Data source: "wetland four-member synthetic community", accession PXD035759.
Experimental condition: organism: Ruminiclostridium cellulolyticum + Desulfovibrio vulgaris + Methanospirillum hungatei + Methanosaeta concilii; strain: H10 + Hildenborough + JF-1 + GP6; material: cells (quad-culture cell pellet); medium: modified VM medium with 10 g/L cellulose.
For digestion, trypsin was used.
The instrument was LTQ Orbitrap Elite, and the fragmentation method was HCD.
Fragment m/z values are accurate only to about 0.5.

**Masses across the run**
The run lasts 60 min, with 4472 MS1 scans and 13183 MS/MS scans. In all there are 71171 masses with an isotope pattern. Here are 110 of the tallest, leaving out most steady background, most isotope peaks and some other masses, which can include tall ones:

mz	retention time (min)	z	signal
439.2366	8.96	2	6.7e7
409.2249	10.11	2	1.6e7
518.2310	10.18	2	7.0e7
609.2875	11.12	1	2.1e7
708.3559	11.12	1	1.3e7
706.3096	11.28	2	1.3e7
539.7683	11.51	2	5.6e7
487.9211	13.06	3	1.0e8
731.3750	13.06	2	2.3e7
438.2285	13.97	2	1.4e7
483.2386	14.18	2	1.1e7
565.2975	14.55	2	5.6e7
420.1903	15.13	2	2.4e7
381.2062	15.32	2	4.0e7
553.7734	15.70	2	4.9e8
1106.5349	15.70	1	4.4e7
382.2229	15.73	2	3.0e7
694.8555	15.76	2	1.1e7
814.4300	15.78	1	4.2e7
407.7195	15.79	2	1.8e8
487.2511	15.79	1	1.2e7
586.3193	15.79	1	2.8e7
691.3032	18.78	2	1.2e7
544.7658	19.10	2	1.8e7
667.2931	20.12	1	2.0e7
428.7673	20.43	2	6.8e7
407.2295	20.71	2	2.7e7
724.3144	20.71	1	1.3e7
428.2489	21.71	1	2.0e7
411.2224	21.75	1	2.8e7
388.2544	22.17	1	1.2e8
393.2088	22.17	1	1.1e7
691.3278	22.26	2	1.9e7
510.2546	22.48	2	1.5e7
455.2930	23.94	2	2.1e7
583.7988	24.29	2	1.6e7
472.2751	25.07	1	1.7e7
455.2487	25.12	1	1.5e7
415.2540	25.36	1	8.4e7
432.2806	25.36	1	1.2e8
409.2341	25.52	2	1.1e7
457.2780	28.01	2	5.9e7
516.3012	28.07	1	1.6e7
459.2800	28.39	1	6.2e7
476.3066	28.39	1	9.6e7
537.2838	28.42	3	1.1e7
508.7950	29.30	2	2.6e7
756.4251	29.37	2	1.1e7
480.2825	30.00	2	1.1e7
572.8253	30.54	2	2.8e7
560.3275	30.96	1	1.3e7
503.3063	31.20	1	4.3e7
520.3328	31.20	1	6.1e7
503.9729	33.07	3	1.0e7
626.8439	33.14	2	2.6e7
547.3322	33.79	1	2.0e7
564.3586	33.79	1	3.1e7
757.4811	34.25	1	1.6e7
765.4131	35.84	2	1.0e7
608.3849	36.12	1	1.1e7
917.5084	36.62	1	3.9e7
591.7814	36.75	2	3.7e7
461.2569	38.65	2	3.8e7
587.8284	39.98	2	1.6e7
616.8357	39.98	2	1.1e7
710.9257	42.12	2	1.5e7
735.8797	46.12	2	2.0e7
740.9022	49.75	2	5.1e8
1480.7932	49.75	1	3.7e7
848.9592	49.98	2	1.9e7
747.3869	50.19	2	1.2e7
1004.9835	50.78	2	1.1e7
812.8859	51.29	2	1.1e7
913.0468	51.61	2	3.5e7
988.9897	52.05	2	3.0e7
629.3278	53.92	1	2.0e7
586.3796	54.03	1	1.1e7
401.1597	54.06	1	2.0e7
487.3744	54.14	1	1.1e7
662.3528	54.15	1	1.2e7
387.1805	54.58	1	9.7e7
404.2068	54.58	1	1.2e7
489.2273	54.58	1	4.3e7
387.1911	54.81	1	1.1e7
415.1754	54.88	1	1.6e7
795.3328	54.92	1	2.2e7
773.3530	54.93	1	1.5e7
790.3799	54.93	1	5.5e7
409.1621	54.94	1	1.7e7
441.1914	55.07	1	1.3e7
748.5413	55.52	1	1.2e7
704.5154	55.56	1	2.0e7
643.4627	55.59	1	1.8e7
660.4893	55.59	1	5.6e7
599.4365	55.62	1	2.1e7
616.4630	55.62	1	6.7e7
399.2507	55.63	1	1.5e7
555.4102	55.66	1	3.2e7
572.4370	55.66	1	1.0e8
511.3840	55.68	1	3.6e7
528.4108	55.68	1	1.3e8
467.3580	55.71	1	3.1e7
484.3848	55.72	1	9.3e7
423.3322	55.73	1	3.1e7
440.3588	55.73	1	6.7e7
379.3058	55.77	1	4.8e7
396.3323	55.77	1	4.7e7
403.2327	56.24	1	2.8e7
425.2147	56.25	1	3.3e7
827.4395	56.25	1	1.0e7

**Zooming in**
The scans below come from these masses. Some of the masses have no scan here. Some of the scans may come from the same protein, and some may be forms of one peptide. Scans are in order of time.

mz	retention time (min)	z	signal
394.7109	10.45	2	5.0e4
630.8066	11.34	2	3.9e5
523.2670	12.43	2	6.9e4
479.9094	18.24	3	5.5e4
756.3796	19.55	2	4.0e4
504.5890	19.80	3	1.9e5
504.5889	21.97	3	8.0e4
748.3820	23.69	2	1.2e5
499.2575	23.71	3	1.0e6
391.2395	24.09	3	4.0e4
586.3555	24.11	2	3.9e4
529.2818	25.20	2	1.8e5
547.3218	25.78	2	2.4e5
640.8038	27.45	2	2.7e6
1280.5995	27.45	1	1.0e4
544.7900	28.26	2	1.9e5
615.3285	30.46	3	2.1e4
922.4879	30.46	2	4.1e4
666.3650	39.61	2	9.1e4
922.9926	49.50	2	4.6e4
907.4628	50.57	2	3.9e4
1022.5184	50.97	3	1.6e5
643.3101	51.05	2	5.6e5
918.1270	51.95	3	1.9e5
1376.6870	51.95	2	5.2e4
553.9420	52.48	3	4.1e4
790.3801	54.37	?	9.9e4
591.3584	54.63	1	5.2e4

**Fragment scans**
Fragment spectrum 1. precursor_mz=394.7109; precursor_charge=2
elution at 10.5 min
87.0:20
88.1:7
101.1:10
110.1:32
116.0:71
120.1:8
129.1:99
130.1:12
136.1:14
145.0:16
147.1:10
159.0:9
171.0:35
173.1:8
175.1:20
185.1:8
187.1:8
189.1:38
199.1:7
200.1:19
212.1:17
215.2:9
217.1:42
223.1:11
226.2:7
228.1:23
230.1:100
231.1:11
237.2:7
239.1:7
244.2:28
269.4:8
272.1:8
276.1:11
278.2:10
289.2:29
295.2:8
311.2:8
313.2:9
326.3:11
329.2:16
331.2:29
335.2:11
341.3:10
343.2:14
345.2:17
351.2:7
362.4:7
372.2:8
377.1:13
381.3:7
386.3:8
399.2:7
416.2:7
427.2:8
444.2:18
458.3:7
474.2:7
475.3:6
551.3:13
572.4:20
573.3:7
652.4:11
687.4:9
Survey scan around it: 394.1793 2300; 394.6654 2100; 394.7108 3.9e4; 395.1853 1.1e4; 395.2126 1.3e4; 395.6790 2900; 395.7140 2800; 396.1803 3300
Best candidate: TDNITKP - 99%
Peak identities:
116.0  y1 +P
244.2  y2 +K
345.2  y3 +T
458.3  y4 +I
230.1  y4++
572.4  y5 +N
687.4  y6 +D
217.1  b2 +TD
331.2  b3 +N
444.2  b4 +I
226.2  y2-H2O
199.1  b2-H2O
313.2  b3-H2O
427.2  b4-NH3
189.1  a2
573.3  y5 13C

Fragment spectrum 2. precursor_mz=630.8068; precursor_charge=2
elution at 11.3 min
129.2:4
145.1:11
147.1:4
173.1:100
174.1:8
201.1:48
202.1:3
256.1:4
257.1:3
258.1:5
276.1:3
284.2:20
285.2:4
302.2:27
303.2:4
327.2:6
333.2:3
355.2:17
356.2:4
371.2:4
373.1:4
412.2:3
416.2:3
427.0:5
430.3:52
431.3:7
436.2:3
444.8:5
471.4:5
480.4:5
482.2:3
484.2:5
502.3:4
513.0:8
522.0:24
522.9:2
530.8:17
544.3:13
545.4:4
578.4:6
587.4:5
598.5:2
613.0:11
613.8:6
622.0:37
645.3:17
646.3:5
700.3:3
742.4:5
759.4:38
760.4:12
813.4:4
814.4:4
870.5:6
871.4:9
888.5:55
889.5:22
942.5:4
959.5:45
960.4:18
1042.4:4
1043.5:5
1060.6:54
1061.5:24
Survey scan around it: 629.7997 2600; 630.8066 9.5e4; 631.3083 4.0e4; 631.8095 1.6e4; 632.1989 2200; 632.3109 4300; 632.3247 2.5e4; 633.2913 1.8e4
Best candidate: SLTAENTNPGEK - 99%
Peak identities:
147.1  y1 +K
276.1  y2 +E
333.2  y3 +G
430.3  y4 +P
544.3  y5 +N
645.3  y6 +T
759.4  y7 +N
888.5  y8 +E
444.8  y8++
959.5  y9 +A
480.4  y9++
1060.6  y10 +T
530.8  y10++
587.4  y11++ +L
201.1  b2 +SL
302.2  b3 +T
373.1  b4 +A
502.3  b5 +E
129.2  y1-H2O
258.1  y2-H2O
412.2  y4-H2O
742.4  y7-NH3
870.5  y8-H2O
871.4  y8-NH3
942.5  y9-NH3
1042.4  y10-H2O
1043.5  y10-NH3
522.0  y10-H2O++
284.2  b3-H2O
355.2  b4-H2O
484.2  b5-H2O
700.3  b7-NH3
813.4  b8-H2O
173.1  a2
622.0  precursor-H2O++
431.3  y4 13C
545.4  y5 13C
646.3  y6 13C
760.4  y7 13C
889.5  y8 13C
960.4  y9 13C
1061.5  y10 13C

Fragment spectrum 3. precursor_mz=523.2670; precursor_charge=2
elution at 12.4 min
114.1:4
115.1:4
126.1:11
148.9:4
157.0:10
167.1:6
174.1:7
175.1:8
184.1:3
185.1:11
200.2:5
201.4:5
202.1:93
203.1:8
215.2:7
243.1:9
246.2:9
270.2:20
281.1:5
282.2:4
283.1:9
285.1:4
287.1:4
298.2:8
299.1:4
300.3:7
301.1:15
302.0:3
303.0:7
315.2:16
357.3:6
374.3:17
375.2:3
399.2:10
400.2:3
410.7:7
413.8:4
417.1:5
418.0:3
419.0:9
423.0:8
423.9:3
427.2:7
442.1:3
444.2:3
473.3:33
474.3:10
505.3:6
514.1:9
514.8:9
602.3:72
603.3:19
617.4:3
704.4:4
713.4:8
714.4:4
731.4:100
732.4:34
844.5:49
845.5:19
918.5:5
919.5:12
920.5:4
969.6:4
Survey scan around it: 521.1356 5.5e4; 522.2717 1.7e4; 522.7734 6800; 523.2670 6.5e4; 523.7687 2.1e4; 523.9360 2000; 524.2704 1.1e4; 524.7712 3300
Best candidate: SNIEEVQAR - 99%
Peak identities:
175.1  y1 +R
246.2  y2 +A
374.3  y3 +Q
473.3  y4 +V
602.3  y5 +E
731.4  y6 +E
844.5  y7 +I
423.0  y7++
202.1  b2 +SN
315.2  b3 +I
444.2  b4 +E
157.0  y1-H2O
713.4  y6-H2O
184.1  b2-H2O
185.1  b2-NH3
298.2  b3-NH3
427.2  b4-NH3
174.1  a2
287.1  a3
375.2  y3 13C
474.3  y4 13C
603.3  y5 13C
732.4  y6 13C
845.5  y7 13C

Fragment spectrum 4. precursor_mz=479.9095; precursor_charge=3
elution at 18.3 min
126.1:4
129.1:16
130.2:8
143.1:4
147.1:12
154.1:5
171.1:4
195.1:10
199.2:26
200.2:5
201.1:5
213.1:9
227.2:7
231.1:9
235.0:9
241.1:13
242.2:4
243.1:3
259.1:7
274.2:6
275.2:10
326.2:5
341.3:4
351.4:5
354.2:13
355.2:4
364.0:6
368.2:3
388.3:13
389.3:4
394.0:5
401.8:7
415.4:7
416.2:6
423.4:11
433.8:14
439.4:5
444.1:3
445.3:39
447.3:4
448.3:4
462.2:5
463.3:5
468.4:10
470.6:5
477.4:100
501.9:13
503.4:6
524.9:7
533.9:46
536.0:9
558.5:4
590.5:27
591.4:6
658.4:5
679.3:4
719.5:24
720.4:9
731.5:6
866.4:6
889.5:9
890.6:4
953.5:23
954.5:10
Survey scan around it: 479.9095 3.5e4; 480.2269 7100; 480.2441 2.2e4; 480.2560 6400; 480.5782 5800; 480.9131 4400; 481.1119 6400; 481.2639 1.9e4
Best candidate: EELISM(ox)ESDIKK - 99%
Peak identities:
147.1  y1 +K
275.2  y2 +K
388.3  y3 +I
503.4  y4 +D
866.4  y7 +M(ox)ES
433.8  y7++
953.5  y8 +S
477.4  y8++
533.9  y9++ +I
259.1  b2 +EE
241.1  b2-H2O
354.2  b3-H2O
231.1  a2
468.4  b8++ or y8-H2O++
590.5  y5 or y10++
719.5  y6 or b6
355.2  b3-H2O 13C
389.3  y3 13C
954.5  y8 13C

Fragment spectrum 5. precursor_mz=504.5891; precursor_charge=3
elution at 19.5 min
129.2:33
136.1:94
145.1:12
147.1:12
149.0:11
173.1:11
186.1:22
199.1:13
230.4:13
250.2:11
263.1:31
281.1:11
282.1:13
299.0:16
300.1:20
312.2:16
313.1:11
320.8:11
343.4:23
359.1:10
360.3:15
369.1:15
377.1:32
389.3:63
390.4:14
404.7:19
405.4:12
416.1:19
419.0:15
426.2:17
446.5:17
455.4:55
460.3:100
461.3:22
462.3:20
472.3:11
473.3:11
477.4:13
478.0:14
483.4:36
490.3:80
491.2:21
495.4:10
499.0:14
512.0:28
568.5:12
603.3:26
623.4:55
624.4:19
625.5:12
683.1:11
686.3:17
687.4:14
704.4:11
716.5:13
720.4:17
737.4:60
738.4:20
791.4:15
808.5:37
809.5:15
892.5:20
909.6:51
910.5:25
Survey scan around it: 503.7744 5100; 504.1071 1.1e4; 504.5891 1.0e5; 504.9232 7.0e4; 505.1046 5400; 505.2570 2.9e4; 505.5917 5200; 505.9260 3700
Best candidate: M(ox)DNLITANYAGGKK - 99%
Peak identities:
147.1  y1 +K
389.3  y4 +GGK
460.3  y5 +A
623.4  y6 +Y
312.2  y6++
737.4  y7 +N
369.1  y7++
808.5  y8 +A
404.7  y8++
909.6  y9 +T
455.4  y9++
512.0  y10++ +I
568.5  y11++ +L
683.1  y13++ +DN
263.1  b2 +M(ox)D
377.1  b3 +N
490.3  b4 +L
603.3  b5 +I
704.4  b6 +T
129.2  y1-H2O
892.5  y9-NH3
359.1  b3-H2O
686.3  b6-H2O
136.1  immonium Y
390.4  y4 13C
461.3  y5 13C
491.2  b4 13C
624.4  y6 13C
738.4  y7 13C
809.5  y8 13C
910.5  y9 13C

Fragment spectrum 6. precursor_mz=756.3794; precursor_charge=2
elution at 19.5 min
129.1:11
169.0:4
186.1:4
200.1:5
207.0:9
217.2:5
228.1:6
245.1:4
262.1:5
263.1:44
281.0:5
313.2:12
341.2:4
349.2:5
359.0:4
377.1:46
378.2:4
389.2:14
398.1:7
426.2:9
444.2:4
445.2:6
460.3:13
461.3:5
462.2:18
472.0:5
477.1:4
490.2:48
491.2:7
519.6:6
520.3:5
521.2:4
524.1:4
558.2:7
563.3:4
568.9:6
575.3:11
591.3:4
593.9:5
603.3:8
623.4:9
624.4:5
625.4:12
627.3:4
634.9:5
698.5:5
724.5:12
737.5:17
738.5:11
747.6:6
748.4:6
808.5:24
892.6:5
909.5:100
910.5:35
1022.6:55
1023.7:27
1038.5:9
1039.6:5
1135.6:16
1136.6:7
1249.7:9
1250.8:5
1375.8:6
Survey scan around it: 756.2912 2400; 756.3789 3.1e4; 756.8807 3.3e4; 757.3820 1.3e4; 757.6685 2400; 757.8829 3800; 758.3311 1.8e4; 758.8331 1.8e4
The same neutral mass as scan 5, in a different charge state and at about the same time. The peaks in common include that scan's b4, b5, y4, y5, y6, y7, y8 and y9.
Best candidate: M(ox)DNLITANYAGGKK - 99%
Peak identities:
389.2  y4
460.3  y5 +A
623.4  y6 +Y
737.5  y7 +N
808.5  y8 +A
909.5  y9 +T
1022.6  y10 +I
1135.6  y11 +L
1249.7  y12 +N
625.4  y12++
263.1  b2 +M(ox)D
377.1  b3 +N
490.2  b4 +L
603.3  b5 +I
129.1  y1-H2O
892.6  y9-NH3
245.1  b2-H2O
359.0  b3-H2O
349.2  a3
462.2  a4
575.3  a5
378.2  b3 13C
461.3  y5 13C
491.2  b4 13C
624.4  y6 13C
910.5  y9 13C
1023.7  y10 13C
1136.6  y11 13C
1250.8  y12 13C

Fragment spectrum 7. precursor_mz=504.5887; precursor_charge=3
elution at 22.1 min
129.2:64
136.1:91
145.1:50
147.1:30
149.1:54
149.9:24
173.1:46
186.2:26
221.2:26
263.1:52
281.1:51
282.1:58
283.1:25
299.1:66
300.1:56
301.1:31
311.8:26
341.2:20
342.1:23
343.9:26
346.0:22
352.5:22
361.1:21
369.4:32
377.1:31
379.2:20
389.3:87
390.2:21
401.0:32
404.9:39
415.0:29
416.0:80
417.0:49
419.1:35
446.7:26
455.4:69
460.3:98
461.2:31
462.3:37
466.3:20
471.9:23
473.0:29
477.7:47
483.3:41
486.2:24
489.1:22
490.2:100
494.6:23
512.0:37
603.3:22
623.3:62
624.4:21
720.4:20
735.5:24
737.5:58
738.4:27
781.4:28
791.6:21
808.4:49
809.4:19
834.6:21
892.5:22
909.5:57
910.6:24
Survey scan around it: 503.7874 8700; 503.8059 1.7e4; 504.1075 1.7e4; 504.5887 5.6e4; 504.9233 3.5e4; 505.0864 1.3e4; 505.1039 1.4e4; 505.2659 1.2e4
Same neutral mass as scan 6, at another charge, but 3 min later. The peaks in common include scan 6's b4, b5, y4, y5, y6, y7, y8 and y9.
Best candidate: M(ox)DNLITANYAGGKK - 99%
Peak identities:
147.1  y1 +K
389.3  y4 +GGK
460.3  y5 +A
623.3  y6 +Y
737.5  y7 +N
369.4  y7++
808.4  y8 +A
404.9  y8++
909.5  y9 +T
455.4  y9++
512.0  y10++ +I
263.1  b2 +M(ox)D
377.1  b3 +N
490.2  b4 +L
603.3  b5 +I
129.2  y1-H2O
720.4  y7-NH3
379.2  b7-H2O++ or y11+++
136.1  immonium Y
390.2  y4 13C
461.2  y5 13C
624.4  y6 13C
738.4  y7 13C
809.4  y8 13C
910.6  y9 13C

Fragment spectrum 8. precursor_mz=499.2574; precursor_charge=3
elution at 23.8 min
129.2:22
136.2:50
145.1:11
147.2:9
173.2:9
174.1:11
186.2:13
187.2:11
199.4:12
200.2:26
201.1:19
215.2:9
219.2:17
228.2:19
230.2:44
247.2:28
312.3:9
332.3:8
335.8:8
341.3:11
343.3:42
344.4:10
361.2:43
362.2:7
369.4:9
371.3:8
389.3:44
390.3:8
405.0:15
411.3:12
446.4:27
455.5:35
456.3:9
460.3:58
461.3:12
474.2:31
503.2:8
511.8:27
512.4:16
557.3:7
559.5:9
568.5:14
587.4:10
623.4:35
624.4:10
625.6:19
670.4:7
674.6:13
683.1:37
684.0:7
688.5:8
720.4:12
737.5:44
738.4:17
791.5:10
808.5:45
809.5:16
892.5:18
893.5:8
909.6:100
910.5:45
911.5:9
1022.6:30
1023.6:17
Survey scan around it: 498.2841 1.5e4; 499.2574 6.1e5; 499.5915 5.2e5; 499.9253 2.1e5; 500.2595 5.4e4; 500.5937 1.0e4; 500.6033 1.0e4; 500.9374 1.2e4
Against scan 6, this peptide measures about 15.99 Da lighter. The peaks in common include that scan's y4, y5, y6, y7, y8, y9, y10 and y12++. Shifted by that mass: that scan's b2 to 247.2, b3 to 361.2, b4 to 474.2, b5 to 587.4.
Best candidate: MDNLITANYAGGKK - 99%
Peak identities:
147.2  y1 +K
332.3  y3 +GK
389.3  y4 +G
460.3  y5 +A
623.4  y6 +Y
312.3  y6++
737.5  y7 +N
369.4  y7++
808.5  y8 +A
405.0  y8++
909.6  y9 +T
455.5  y9++
1022.6  y10 +I
511.8  y10++
568.5  y11++ +L
625.6  y12++ +N
683.1  y13++ +D
247.2  b2 +MD
361.2  b3 +N
474.2  b4 +L
587.4  b5 +I
688.5  b6 +T
129.2  y1-H2O
720.4  y7-NH3
791.5  y8-NH3
892.5  y9-NH3
343.3  b3-H2O
670.4  b6-H2O
219.2  a2
136.2  immonium Y
362.2  b3 13C
390.3  y4 13C
461.3  y5 13C
624.4  y6 13C
738.4  y7 13C
809.5  y8 13C
893.5  y9-NH3 13C
910.5  y9 13C
1023.6  y10 13C

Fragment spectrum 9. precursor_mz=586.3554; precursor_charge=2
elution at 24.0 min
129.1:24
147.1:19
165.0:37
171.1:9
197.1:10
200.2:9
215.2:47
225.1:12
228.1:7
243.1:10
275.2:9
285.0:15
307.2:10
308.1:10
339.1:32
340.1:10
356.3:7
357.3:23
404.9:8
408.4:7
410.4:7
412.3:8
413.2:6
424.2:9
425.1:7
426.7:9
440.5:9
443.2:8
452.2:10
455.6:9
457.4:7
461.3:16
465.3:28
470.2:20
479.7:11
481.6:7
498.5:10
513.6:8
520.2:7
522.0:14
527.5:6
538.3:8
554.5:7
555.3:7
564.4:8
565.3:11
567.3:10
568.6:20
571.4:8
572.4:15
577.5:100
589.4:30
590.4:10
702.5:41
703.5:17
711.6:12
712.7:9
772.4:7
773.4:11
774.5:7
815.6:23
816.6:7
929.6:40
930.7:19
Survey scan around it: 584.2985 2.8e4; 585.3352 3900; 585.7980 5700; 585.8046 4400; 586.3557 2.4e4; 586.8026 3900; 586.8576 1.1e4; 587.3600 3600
Best candidate: ELNLIQSVKK - 99%
Peak identities:
147.1  y1 +K
275.2  y2 +K
461.3  y4 +SV
589.4  y5 +Q
702.5  y6 +I
815.6  y7 +L
408.4  y7++
929.6  y8 +N
465.3  y8++
522.0  y9++ +L
243.1  b2 +EL
470.2  b4 +NL
711.6  b6 +IQ
129.1  y1-H2O
356.3  y3-H2O
571.4  y5-H2O
572.4  y5-NH3
225.1  b2-H2O
339.1  b3-H2O
452.2  b4-H2O
565.3  b5-H2O
215.2  a2
555.3  a5
357.3  b3 or y3-NH3
577.5  precursor-H2O++
590.4  y5 13C
703.5  y6 13C
816.6  y7 13C
930.7  y8 13C

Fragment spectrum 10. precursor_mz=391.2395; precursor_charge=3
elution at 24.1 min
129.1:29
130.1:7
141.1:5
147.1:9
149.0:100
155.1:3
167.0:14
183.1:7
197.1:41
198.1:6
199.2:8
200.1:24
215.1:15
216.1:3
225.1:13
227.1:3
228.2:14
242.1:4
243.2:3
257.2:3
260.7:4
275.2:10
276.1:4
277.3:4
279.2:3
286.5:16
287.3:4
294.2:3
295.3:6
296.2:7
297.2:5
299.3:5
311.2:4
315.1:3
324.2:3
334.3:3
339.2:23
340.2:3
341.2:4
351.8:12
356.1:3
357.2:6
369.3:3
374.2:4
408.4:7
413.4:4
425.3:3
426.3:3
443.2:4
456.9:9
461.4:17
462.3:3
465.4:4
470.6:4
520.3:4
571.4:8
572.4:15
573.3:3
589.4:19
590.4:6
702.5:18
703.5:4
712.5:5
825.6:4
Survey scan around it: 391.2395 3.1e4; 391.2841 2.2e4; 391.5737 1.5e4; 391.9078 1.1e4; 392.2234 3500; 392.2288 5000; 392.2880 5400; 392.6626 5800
The same neutral mass as scan 9, in a different charge state and at about the same time. The peaks in common include scan 9's y1, y2, y4, y5, y6, y7++ and y8++.
Best candidate: ELNLIQSVKK - 99%
Peak identities:
147.1  y1 +K
275.2  y2 +K
374.2  y3 +V
461.4  y4 +S
589.4  y5 +Q
295.3  y5++
197.1  y5+++
702.5  y6 +I
351.8  y6++
408.4  y7++ +L
465.4  y8++ +N
357.2  b3 +ELN
129.1  y1-H2O
257.2  y2-H2O
571.4  y5-H2O
572.4  y5-NH3
225.1  b2-H2O
339.2  b3-H2O
215.1  a2
462.3  y4 13C
573.3  y5-NH3 13C
590.4  y5 13C
703.5  y6 13C

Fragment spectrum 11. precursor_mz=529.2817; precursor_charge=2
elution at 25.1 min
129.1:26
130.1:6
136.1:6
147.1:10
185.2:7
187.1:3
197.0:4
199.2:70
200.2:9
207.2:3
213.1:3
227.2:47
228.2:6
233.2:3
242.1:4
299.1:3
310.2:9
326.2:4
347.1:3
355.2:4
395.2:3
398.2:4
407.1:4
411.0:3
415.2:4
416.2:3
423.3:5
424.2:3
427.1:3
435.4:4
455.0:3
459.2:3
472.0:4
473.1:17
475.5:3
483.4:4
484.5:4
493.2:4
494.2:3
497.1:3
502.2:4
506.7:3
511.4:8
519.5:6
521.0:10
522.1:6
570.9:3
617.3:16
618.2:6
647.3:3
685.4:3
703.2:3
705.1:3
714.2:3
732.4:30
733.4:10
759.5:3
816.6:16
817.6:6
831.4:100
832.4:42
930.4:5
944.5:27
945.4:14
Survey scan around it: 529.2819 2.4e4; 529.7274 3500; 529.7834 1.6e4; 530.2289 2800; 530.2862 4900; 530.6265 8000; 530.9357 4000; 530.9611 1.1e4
Best candidate: ILVDSGYYK - 99%
Peak identities:
147.1  y1 +K
310.2  y2 +Y
617.3  y5 +SGY
732.4  y6 +D
831.4  y7 +V
944.5  y8 +L
227.2  b2 +IL
326.2  b3 +V
129.1  y1-H2O
423.3  b4-H2O
199.2  a2
473.1  y8++ or y3
136.1  immonium Y
618.2  y5 13C
733.4  y6 13C
832.4  y7 13C
945.4  y8 13C

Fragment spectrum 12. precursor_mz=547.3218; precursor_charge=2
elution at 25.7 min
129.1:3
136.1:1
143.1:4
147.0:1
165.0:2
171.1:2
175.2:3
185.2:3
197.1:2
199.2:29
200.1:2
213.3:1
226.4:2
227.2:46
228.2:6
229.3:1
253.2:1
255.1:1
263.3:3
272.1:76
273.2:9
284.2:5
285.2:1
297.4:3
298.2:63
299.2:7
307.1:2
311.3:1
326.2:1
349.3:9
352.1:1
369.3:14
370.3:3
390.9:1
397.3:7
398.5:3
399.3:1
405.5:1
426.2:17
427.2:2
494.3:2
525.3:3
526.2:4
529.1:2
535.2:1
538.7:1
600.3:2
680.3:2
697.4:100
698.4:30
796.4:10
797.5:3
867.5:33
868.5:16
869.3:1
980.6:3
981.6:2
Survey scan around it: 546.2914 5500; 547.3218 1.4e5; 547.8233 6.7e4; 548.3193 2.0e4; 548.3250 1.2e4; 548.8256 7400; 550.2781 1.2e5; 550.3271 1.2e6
Best candidate: unidentified

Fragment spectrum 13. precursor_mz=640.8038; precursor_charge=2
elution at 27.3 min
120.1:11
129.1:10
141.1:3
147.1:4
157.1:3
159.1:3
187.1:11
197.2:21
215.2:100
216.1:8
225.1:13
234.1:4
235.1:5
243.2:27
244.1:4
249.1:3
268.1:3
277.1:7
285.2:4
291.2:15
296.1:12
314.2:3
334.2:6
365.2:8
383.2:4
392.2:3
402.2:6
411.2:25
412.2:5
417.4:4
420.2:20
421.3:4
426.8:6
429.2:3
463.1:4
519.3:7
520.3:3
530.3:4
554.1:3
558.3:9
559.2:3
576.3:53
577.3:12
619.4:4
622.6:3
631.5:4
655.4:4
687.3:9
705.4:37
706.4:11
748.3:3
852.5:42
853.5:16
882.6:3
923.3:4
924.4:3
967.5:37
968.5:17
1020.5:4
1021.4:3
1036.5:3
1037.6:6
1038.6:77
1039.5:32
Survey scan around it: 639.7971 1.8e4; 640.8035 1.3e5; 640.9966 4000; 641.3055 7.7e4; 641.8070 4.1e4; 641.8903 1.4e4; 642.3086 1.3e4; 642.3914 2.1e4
Best candidate: EIADFEGVEGSK - 99%
Peak identities:
147.1  y1 +K
234.1  y2 +S
291.2  y3 +G
420.2  y4 +E
519.3  y5 +V
705.4  y7 +EG
852.5  y8 +F
426.8  y8++
967.5  y9 +D
1038.6  y10 +A
243.2  b2 +EI
314.2  b3 +A
429.2  b4 +D
129.1  y1-H2O
402.2  y4-H2O
1020.5  y10-H2O
225.1  b2-H2O
296.1  b3-H2O
411.2  b4-H2O
687.3  b6-H2O
215.2  a2
558.3  b5-H2O or y6-H2O
576.3  y6 or b5
120.1  immonium F
421.3  y4 13C
706.4  y7 13C
853.5  y8 13C
968.5  y9 13C
1039.5  y10 13C

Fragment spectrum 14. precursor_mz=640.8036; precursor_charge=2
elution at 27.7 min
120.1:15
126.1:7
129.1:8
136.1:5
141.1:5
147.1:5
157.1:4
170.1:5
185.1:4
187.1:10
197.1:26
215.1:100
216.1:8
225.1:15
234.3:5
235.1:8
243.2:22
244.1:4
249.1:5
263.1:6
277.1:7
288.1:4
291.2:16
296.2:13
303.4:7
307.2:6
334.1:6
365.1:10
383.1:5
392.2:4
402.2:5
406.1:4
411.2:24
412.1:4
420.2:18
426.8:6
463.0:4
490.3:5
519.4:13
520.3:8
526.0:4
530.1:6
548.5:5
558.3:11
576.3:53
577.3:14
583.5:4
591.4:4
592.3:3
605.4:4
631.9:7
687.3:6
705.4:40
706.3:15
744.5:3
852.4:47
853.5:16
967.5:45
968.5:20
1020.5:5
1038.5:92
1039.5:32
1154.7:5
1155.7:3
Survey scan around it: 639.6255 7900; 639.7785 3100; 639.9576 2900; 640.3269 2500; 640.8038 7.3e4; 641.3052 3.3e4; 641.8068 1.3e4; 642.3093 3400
Same precursor as scan 13 and at about the same time. Shared peaks include that scan's y3, y4, y5, y7, y8, y8++, y9 and y10.
Best candidate: EIADFEGVEGSK - 99%
Peak identities:
147.1  y1 +K
234.3  y2 +S
291.2  y3 +G
420.2  y4 +E
519.4  y5 +V
705.4  y7 +EG
852.4  y8 +F
426.8  y8++
967.5  y9 +D
1038.5  y10 +A
243.2  b2 +EI
129.1  y1-H2O
402.2  y4-H2O
1020.5  y10-H2O
225.1  b2-H2O
296.2  b3-H2O
411.2  b4-H2O
744.5  b7-H2O
215.1  a2
548.5  a5
558.3  b5-H2O or y6-H2O
576.3  y6 or b5
631.9  precursor-H2O++
120.1  immonium F
412.1  b4-H2O 13C
706.3  y7 13C
853.5  y8 13C
968.5  y9 13C
1039.5  y10 13C

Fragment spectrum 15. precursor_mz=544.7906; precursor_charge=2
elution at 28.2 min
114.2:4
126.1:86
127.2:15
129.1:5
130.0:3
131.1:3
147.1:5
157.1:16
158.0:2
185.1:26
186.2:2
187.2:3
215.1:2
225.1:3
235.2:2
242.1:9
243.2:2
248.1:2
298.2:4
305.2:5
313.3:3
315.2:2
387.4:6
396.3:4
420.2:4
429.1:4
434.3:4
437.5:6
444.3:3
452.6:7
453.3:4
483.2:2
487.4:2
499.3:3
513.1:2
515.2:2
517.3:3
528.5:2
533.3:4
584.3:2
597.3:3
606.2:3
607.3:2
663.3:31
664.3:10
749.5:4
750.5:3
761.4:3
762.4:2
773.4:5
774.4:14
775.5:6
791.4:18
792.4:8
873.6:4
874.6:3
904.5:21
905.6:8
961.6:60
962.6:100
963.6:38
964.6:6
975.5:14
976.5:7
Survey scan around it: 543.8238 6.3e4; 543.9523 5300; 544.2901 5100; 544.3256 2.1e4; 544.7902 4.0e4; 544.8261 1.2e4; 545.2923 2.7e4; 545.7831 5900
Best candidate: IAIQGWDSAK - 99%
Peak identities:
147.1  y1 +K
305.2  y3 +SA
420.2  y4 +D
606.2  y5 +W
663.3  y6 +G
791.4  y7 +Q
396.3  y7++
904.5  y8 +I
975.5  y9 +A
185.1  b2 +IA
298.2  b3 +I
483.2  b5 +QG
773.4  y7-H2O
774.4  y7-NH3
157.1  a2
664.3  y6 13C
775.5  y7-NH3 13C
792.4  y7 13C
905.6  y8 13C
976.5  y9 13C

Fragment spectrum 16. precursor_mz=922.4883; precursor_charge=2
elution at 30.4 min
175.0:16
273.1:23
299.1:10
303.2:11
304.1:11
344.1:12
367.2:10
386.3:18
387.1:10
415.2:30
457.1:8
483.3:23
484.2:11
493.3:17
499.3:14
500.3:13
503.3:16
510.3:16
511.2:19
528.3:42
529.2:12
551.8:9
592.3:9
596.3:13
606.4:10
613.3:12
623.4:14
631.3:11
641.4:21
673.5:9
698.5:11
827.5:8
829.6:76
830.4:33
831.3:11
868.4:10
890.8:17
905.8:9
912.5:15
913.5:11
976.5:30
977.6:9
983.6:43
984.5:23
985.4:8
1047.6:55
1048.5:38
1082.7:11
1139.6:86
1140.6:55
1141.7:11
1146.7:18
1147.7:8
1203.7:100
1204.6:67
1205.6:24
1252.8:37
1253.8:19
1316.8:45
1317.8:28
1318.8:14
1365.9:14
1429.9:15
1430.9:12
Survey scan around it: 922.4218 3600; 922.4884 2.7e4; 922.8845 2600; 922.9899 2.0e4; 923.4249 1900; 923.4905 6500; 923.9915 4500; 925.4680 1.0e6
Best candidate: AASGQLIGVAM(ox)PTQSLQR - 99%
Peak identities:
175.0  y1 +R
303.2  y2 +Q
503.3  y4 +SL
631.3  y5 +Q
829.6  y7 +PT
976.5  y8 +M(ox)
1047.6  y9 +A
1146.7  y10 +V
1203.7  y11 +G
1316.8  y12 +I
1429.9  y13 +L
415.2  b5
528.3  b6 +L
641.4  b7 +I
698.5  b8 +G
868.4  b10 +VA
510.3  b6-H2O
511.2  b6-NH3
623.4  b7-H2O
529.2  b6 13C
830.4  y7 13C
977.6  y8 13C
1048.5  y9 13C
1147.7  y10 13C
1204.6  y11 13C
1317.8  y12 13C
1430.9  y13 13C

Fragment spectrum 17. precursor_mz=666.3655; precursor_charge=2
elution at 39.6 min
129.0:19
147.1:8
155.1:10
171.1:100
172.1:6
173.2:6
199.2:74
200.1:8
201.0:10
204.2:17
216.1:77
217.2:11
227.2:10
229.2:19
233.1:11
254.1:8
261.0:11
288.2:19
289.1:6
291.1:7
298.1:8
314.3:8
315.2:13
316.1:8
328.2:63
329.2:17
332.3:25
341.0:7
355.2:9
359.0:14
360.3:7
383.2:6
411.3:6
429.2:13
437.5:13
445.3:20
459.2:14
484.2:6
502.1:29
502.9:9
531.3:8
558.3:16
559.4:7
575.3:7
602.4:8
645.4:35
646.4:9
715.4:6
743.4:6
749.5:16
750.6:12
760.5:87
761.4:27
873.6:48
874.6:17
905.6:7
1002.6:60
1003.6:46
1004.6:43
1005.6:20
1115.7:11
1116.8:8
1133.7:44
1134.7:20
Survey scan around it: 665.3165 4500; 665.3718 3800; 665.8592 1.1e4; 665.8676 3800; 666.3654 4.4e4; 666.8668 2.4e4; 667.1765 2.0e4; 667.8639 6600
Best candidate: VVEMIDSLLQGK - 99%
Peak identities:
147.1  y1 +K
204.2  y2 +G
332.3  y3 +Q
445.3  y4 +L
558.3  y5 +L
645.4  y6 +S
760.5  y7 +D
873.6  y8 +I
437.5  y8++
1004.6  y9 +M
1133.7  y10 +E
199.2  b2 +VV
328.2  b3 +E
459.2  b4 +M
314.3  y3-H2O
315.2  y3-NH3
743.4  y7-NH3
1115.7  y10-H2O
171.1  a2
559.4  y5 13C
646.4  y6 13C
761.4  y7 13C
874.6  y8 13C
1005.6  y9 13C
1116.8  y10-H2O 13C
1134.7  y10 13C

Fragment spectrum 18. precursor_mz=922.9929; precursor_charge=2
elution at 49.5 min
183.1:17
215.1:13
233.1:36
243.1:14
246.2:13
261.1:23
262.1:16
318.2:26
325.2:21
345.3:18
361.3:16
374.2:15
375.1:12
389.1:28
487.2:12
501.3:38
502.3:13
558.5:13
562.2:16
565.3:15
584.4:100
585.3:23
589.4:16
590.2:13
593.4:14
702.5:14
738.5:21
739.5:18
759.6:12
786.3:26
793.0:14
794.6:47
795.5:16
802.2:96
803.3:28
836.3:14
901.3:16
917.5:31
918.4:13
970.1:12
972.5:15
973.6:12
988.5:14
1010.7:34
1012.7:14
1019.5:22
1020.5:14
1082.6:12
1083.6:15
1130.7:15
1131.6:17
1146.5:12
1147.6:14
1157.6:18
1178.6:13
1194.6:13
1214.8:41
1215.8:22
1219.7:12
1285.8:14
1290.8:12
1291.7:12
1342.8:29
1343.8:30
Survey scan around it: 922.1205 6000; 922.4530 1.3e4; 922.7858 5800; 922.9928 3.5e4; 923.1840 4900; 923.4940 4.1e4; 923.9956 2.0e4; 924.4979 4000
Best candidate: LEPYGAGFSEPIPINIK - 99%
Peak identities:
374.2  y3 +NIK
584.4  y5 +PI
794.6  y7 +PI
1010.7  y9 +SE
1157.6  y10 +F
1214.8  y11 +G
1285.8  y12 +A
1342.8  y13 +G
802.2  y15++ +PY
243.1  b2 +LE
1130.7  b11-H2O
585.3  y5 13C
795.5  y7 13C
1215.8  y11 13C
1343.8  y13 13C

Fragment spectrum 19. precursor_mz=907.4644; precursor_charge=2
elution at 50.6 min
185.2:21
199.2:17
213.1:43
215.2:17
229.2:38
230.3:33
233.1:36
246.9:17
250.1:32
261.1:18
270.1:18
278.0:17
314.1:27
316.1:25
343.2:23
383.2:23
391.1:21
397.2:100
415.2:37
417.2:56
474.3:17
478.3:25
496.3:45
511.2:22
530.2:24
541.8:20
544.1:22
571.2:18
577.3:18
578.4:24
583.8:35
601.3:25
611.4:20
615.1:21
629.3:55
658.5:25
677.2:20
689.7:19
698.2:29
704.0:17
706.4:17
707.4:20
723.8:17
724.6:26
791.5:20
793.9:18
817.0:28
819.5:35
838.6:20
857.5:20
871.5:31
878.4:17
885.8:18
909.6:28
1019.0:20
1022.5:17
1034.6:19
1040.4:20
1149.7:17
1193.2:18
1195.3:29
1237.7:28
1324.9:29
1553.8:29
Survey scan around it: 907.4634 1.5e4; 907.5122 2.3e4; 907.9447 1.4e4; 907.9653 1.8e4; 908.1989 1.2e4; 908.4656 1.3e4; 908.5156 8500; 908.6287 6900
Best candidate: FLNDSSEISYGLELVK - 60%
Peak identities:
658.5  y6
1237.7  y11
1324.9  y12 +S
1553.8  y14 +ND
261.1  b2 +FL
577.3  b5 +NDS
229.2  y2-NH3
233.1  a2

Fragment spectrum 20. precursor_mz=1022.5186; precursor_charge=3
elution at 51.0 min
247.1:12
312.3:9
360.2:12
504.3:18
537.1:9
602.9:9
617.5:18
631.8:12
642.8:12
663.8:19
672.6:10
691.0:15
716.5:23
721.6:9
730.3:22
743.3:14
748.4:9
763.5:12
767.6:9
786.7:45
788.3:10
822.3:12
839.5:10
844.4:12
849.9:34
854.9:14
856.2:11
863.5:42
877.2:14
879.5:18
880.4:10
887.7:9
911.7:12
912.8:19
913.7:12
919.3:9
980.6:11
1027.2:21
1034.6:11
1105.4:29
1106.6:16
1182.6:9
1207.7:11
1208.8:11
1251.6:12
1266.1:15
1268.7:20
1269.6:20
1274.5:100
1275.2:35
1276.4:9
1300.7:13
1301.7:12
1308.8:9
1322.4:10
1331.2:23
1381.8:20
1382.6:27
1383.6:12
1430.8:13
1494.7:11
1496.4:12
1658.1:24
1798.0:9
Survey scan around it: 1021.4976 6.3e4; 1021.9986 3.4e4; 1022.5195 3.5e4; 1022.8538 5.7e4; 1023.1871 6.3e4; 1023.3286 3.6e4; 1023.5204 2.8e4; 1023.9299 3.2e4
Best candidate: FVLVENQEGQEANLIISNSTYVINNEK - 90%
Peak identities:
504.3  y4
617.5  y5 +I
716.5  y6 +V
879.5  y7 +Y
980.6  y8 +T
1268.7  y11 +SNS
1381.8  y12 +I
1494.7  y13 +I
1182.6  y21++
247.1  b2 +FV
360.2  b3 +L
786.7  b14++
1798.0  b16 +II
1034.6  b19-H2O++
880.4  y7 13C
1269.6  y11 13C

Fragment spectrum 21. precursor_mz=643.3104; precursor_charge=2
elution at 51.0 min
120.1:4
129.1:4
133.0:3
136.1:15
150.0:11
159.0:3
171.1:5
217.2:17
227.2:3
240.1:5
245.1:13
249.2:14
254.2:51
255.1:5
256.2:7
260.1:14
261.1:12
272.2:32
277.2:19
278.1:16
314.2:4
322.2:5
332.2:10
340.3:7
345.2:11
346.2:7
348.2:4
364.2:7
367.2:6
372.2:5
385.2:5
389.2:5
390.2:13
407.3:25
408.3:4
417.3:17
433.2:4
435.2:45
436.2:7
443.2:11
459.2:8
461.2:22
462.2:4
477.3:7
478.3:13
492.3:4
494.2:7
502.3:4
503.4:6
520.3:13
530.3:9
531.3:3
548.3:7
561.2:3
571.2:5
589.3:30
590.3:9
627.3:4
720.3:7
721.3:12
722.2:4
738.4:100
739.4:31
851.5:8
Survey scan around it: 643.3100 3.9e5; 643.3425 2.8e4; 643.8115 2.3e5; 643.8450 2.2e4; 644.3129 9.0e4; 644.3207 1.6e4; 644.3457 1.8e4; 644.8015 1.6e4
Best candidate: none found

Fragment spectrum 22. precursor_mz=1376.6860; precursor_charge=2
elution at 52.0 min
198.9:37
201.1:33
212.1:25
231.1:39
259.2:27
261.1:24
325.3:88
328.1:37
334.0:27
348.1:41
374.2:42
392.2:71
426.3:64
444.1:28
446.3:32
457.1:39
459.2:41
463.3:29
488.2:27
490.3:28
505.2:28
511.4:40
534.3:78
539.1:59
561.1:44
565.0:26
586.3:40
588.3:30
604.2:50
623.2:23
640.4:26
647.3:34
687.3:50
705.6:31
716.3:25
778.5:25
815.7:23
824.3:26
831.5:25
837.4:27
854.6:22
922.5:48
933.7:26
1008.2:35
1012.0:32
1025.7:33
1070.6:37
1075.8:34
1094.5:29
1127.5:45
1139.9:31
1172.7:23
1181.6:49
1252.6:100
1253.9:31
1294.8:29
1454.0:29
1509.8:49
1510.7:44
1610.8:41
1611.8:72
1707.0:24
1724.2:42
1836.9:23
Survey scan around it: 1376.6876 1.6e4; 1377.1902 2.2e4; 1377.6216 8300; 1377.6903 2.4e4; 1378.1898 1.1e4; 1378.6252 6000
Best candidate: EFDIVTPNIITGTVASGDQFIADSNK - 99%
Peak identities:
261.1  y2 +NK
348.1  y3 +S
463.3  y4 +D
534.3  y5 +A
647.3  y6 +I
922.5  y8 +QF
1094.5  y10 +GD
1181.6  y11 +S
1252.6  y12 +A
1509.8  y15 +GTV
1610.8  y16 +T
1836.9  y18 +II
392.2  b3 +EFD
505.2  b4 +I
604.2  b5 +V
259.2  b2-H2O
374.2  b3-H2O
586.3  b5-H2O
687.3  b6-H2O
1510.7  y15 13C

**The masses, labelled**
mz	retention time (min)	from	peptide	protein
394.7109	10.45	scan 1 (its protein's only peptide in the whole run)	TDNITKP	prfB (rests on one peptide)
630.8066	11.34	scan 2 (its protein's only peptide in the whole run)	SLTAENTNPGEK	ATPase associated with various cellular activities AAA_3 (B8I6A1) (rests on one peptide)
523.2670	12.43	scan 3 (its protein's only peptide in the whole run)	SNIEEVQAR	glmS (rests on one peptide)
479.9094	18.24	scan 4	EELISM(ox)ESDIKK	Flagellar Assembly Protein A N-terminal region domain-containing protein (B8I3M4)
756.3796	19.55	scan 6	M(ox)DNLITANYAGGKK	Putative solute-binding component of ABC transporter (B8I3J2)
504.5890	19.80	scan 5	M(ox)DNLITANYAGGKK	Putative solute-binding component of ABC transporter (B8I3J2)
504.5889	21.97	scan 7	M(ox)DNLITANYAGGKK	Putative solute-binding component of ABC transporter (B8I3J2)
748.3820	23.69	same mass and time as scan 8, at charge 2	MDNLITANYAGGKK	Putative solute-binding component of ABC transporter (B8I3J2)
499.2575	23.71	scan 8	MDNLITANYAGGKK	Putative solute-binding component of ABC transporter (B8I3J2)
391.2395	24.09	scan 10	ELNLIQSVKK	Flagellar Assembly Protein A N-terminal region domain-containing protein (B8I3M4)
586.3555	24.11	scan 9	ELNLIQSVKK	Flagellar Assembly Protein A N-terminal region domain-containing protein (B8I3M4)
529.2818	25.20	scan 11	ILVDSGYYK	Putative solute-binding component of ABC transporter (B8I3J2)
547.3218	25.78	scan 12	unknown	-
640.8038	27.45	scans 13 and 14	EIADFEGVEGSK	Copper amine oxidase domain protein (B8I8P0)
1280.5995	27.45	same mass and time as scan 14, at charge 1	EIADFEGVEGSK	Copper amine oxidase domain protein (B8I8P0)
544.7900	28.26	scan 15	IAIQGWDSAK	Putative solute-binding component of ABC transporter (B8I3J2)
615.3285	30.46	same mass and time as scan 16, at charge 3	AASGQLIGVAM(ox)PTQSLQR	Putative solute-binding component of ABC transporter (B8I3J2)
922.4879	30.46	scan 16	AASGQLIGVAM(ox)PTQSLQR	Putative solute-binding component of ABC transporter (B8I3J2)
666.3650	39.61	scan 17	VVEMIDSLLQGK	Putative solute-binding component of ABC transporter (B8I3J2)
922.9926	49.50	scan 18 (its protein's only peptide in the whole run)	LEPYGAGFSEPIPINIK	Uncharacterized protein (B8I7G1) (rests on one peptide)
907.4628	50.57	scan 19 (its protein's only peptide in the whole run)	FLNDSSEISYGLELVK (uncertain)	DUF2971 domain-containing protein (B8I4A8), if the peptide is right (rests on one peptide)
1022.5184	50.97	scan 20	FVLVENQEGQEANLIISNSTYVINNEK	Copper amine oxidase domain protein (B8I8P0)
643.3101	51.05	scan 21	unknown	-
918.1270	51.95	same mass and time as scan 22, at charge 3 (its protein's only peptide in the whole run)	EFDIVTPNIITGTVASGDQFIADSNK	adenosylhomocysteine nucleosidase (B8I1B4) (rests on one peptide)
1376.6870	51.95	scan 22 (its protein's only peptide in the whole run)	EFDIVTPNIITGTVASGDQFIADSNK	adenosylhomocysteine nucleosidase (B8I1B4) (rests on one peptide)
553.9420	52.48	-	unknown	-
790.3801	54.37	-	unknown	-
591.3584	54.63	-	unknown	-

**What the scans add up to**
- Scans 4, 9 and 10: 2 peptides of Flagellar Assembly Protein A N-terminal region domain-containing protein (Ccel_2021, B8I3M4). These scans cover residues 109-118 and 347-358 of its 463 residues.
- Scans 5, 6, 7, 8, 11, 15, 16 and 17: 5 peptides of Putative solute-binding component of ABC transporter (Ccel_1987, B8I3J2). These scans cover residues 47-64, 225-234, 239-252, 319-330 and 365-373 of its 378 residues.
- Scans 13, 14 and 20: 2 peptides of Copper amine oxidase domain protein (Ccel_0901, B8I8P0). These scans cover residues 58-96 of its 338 residues.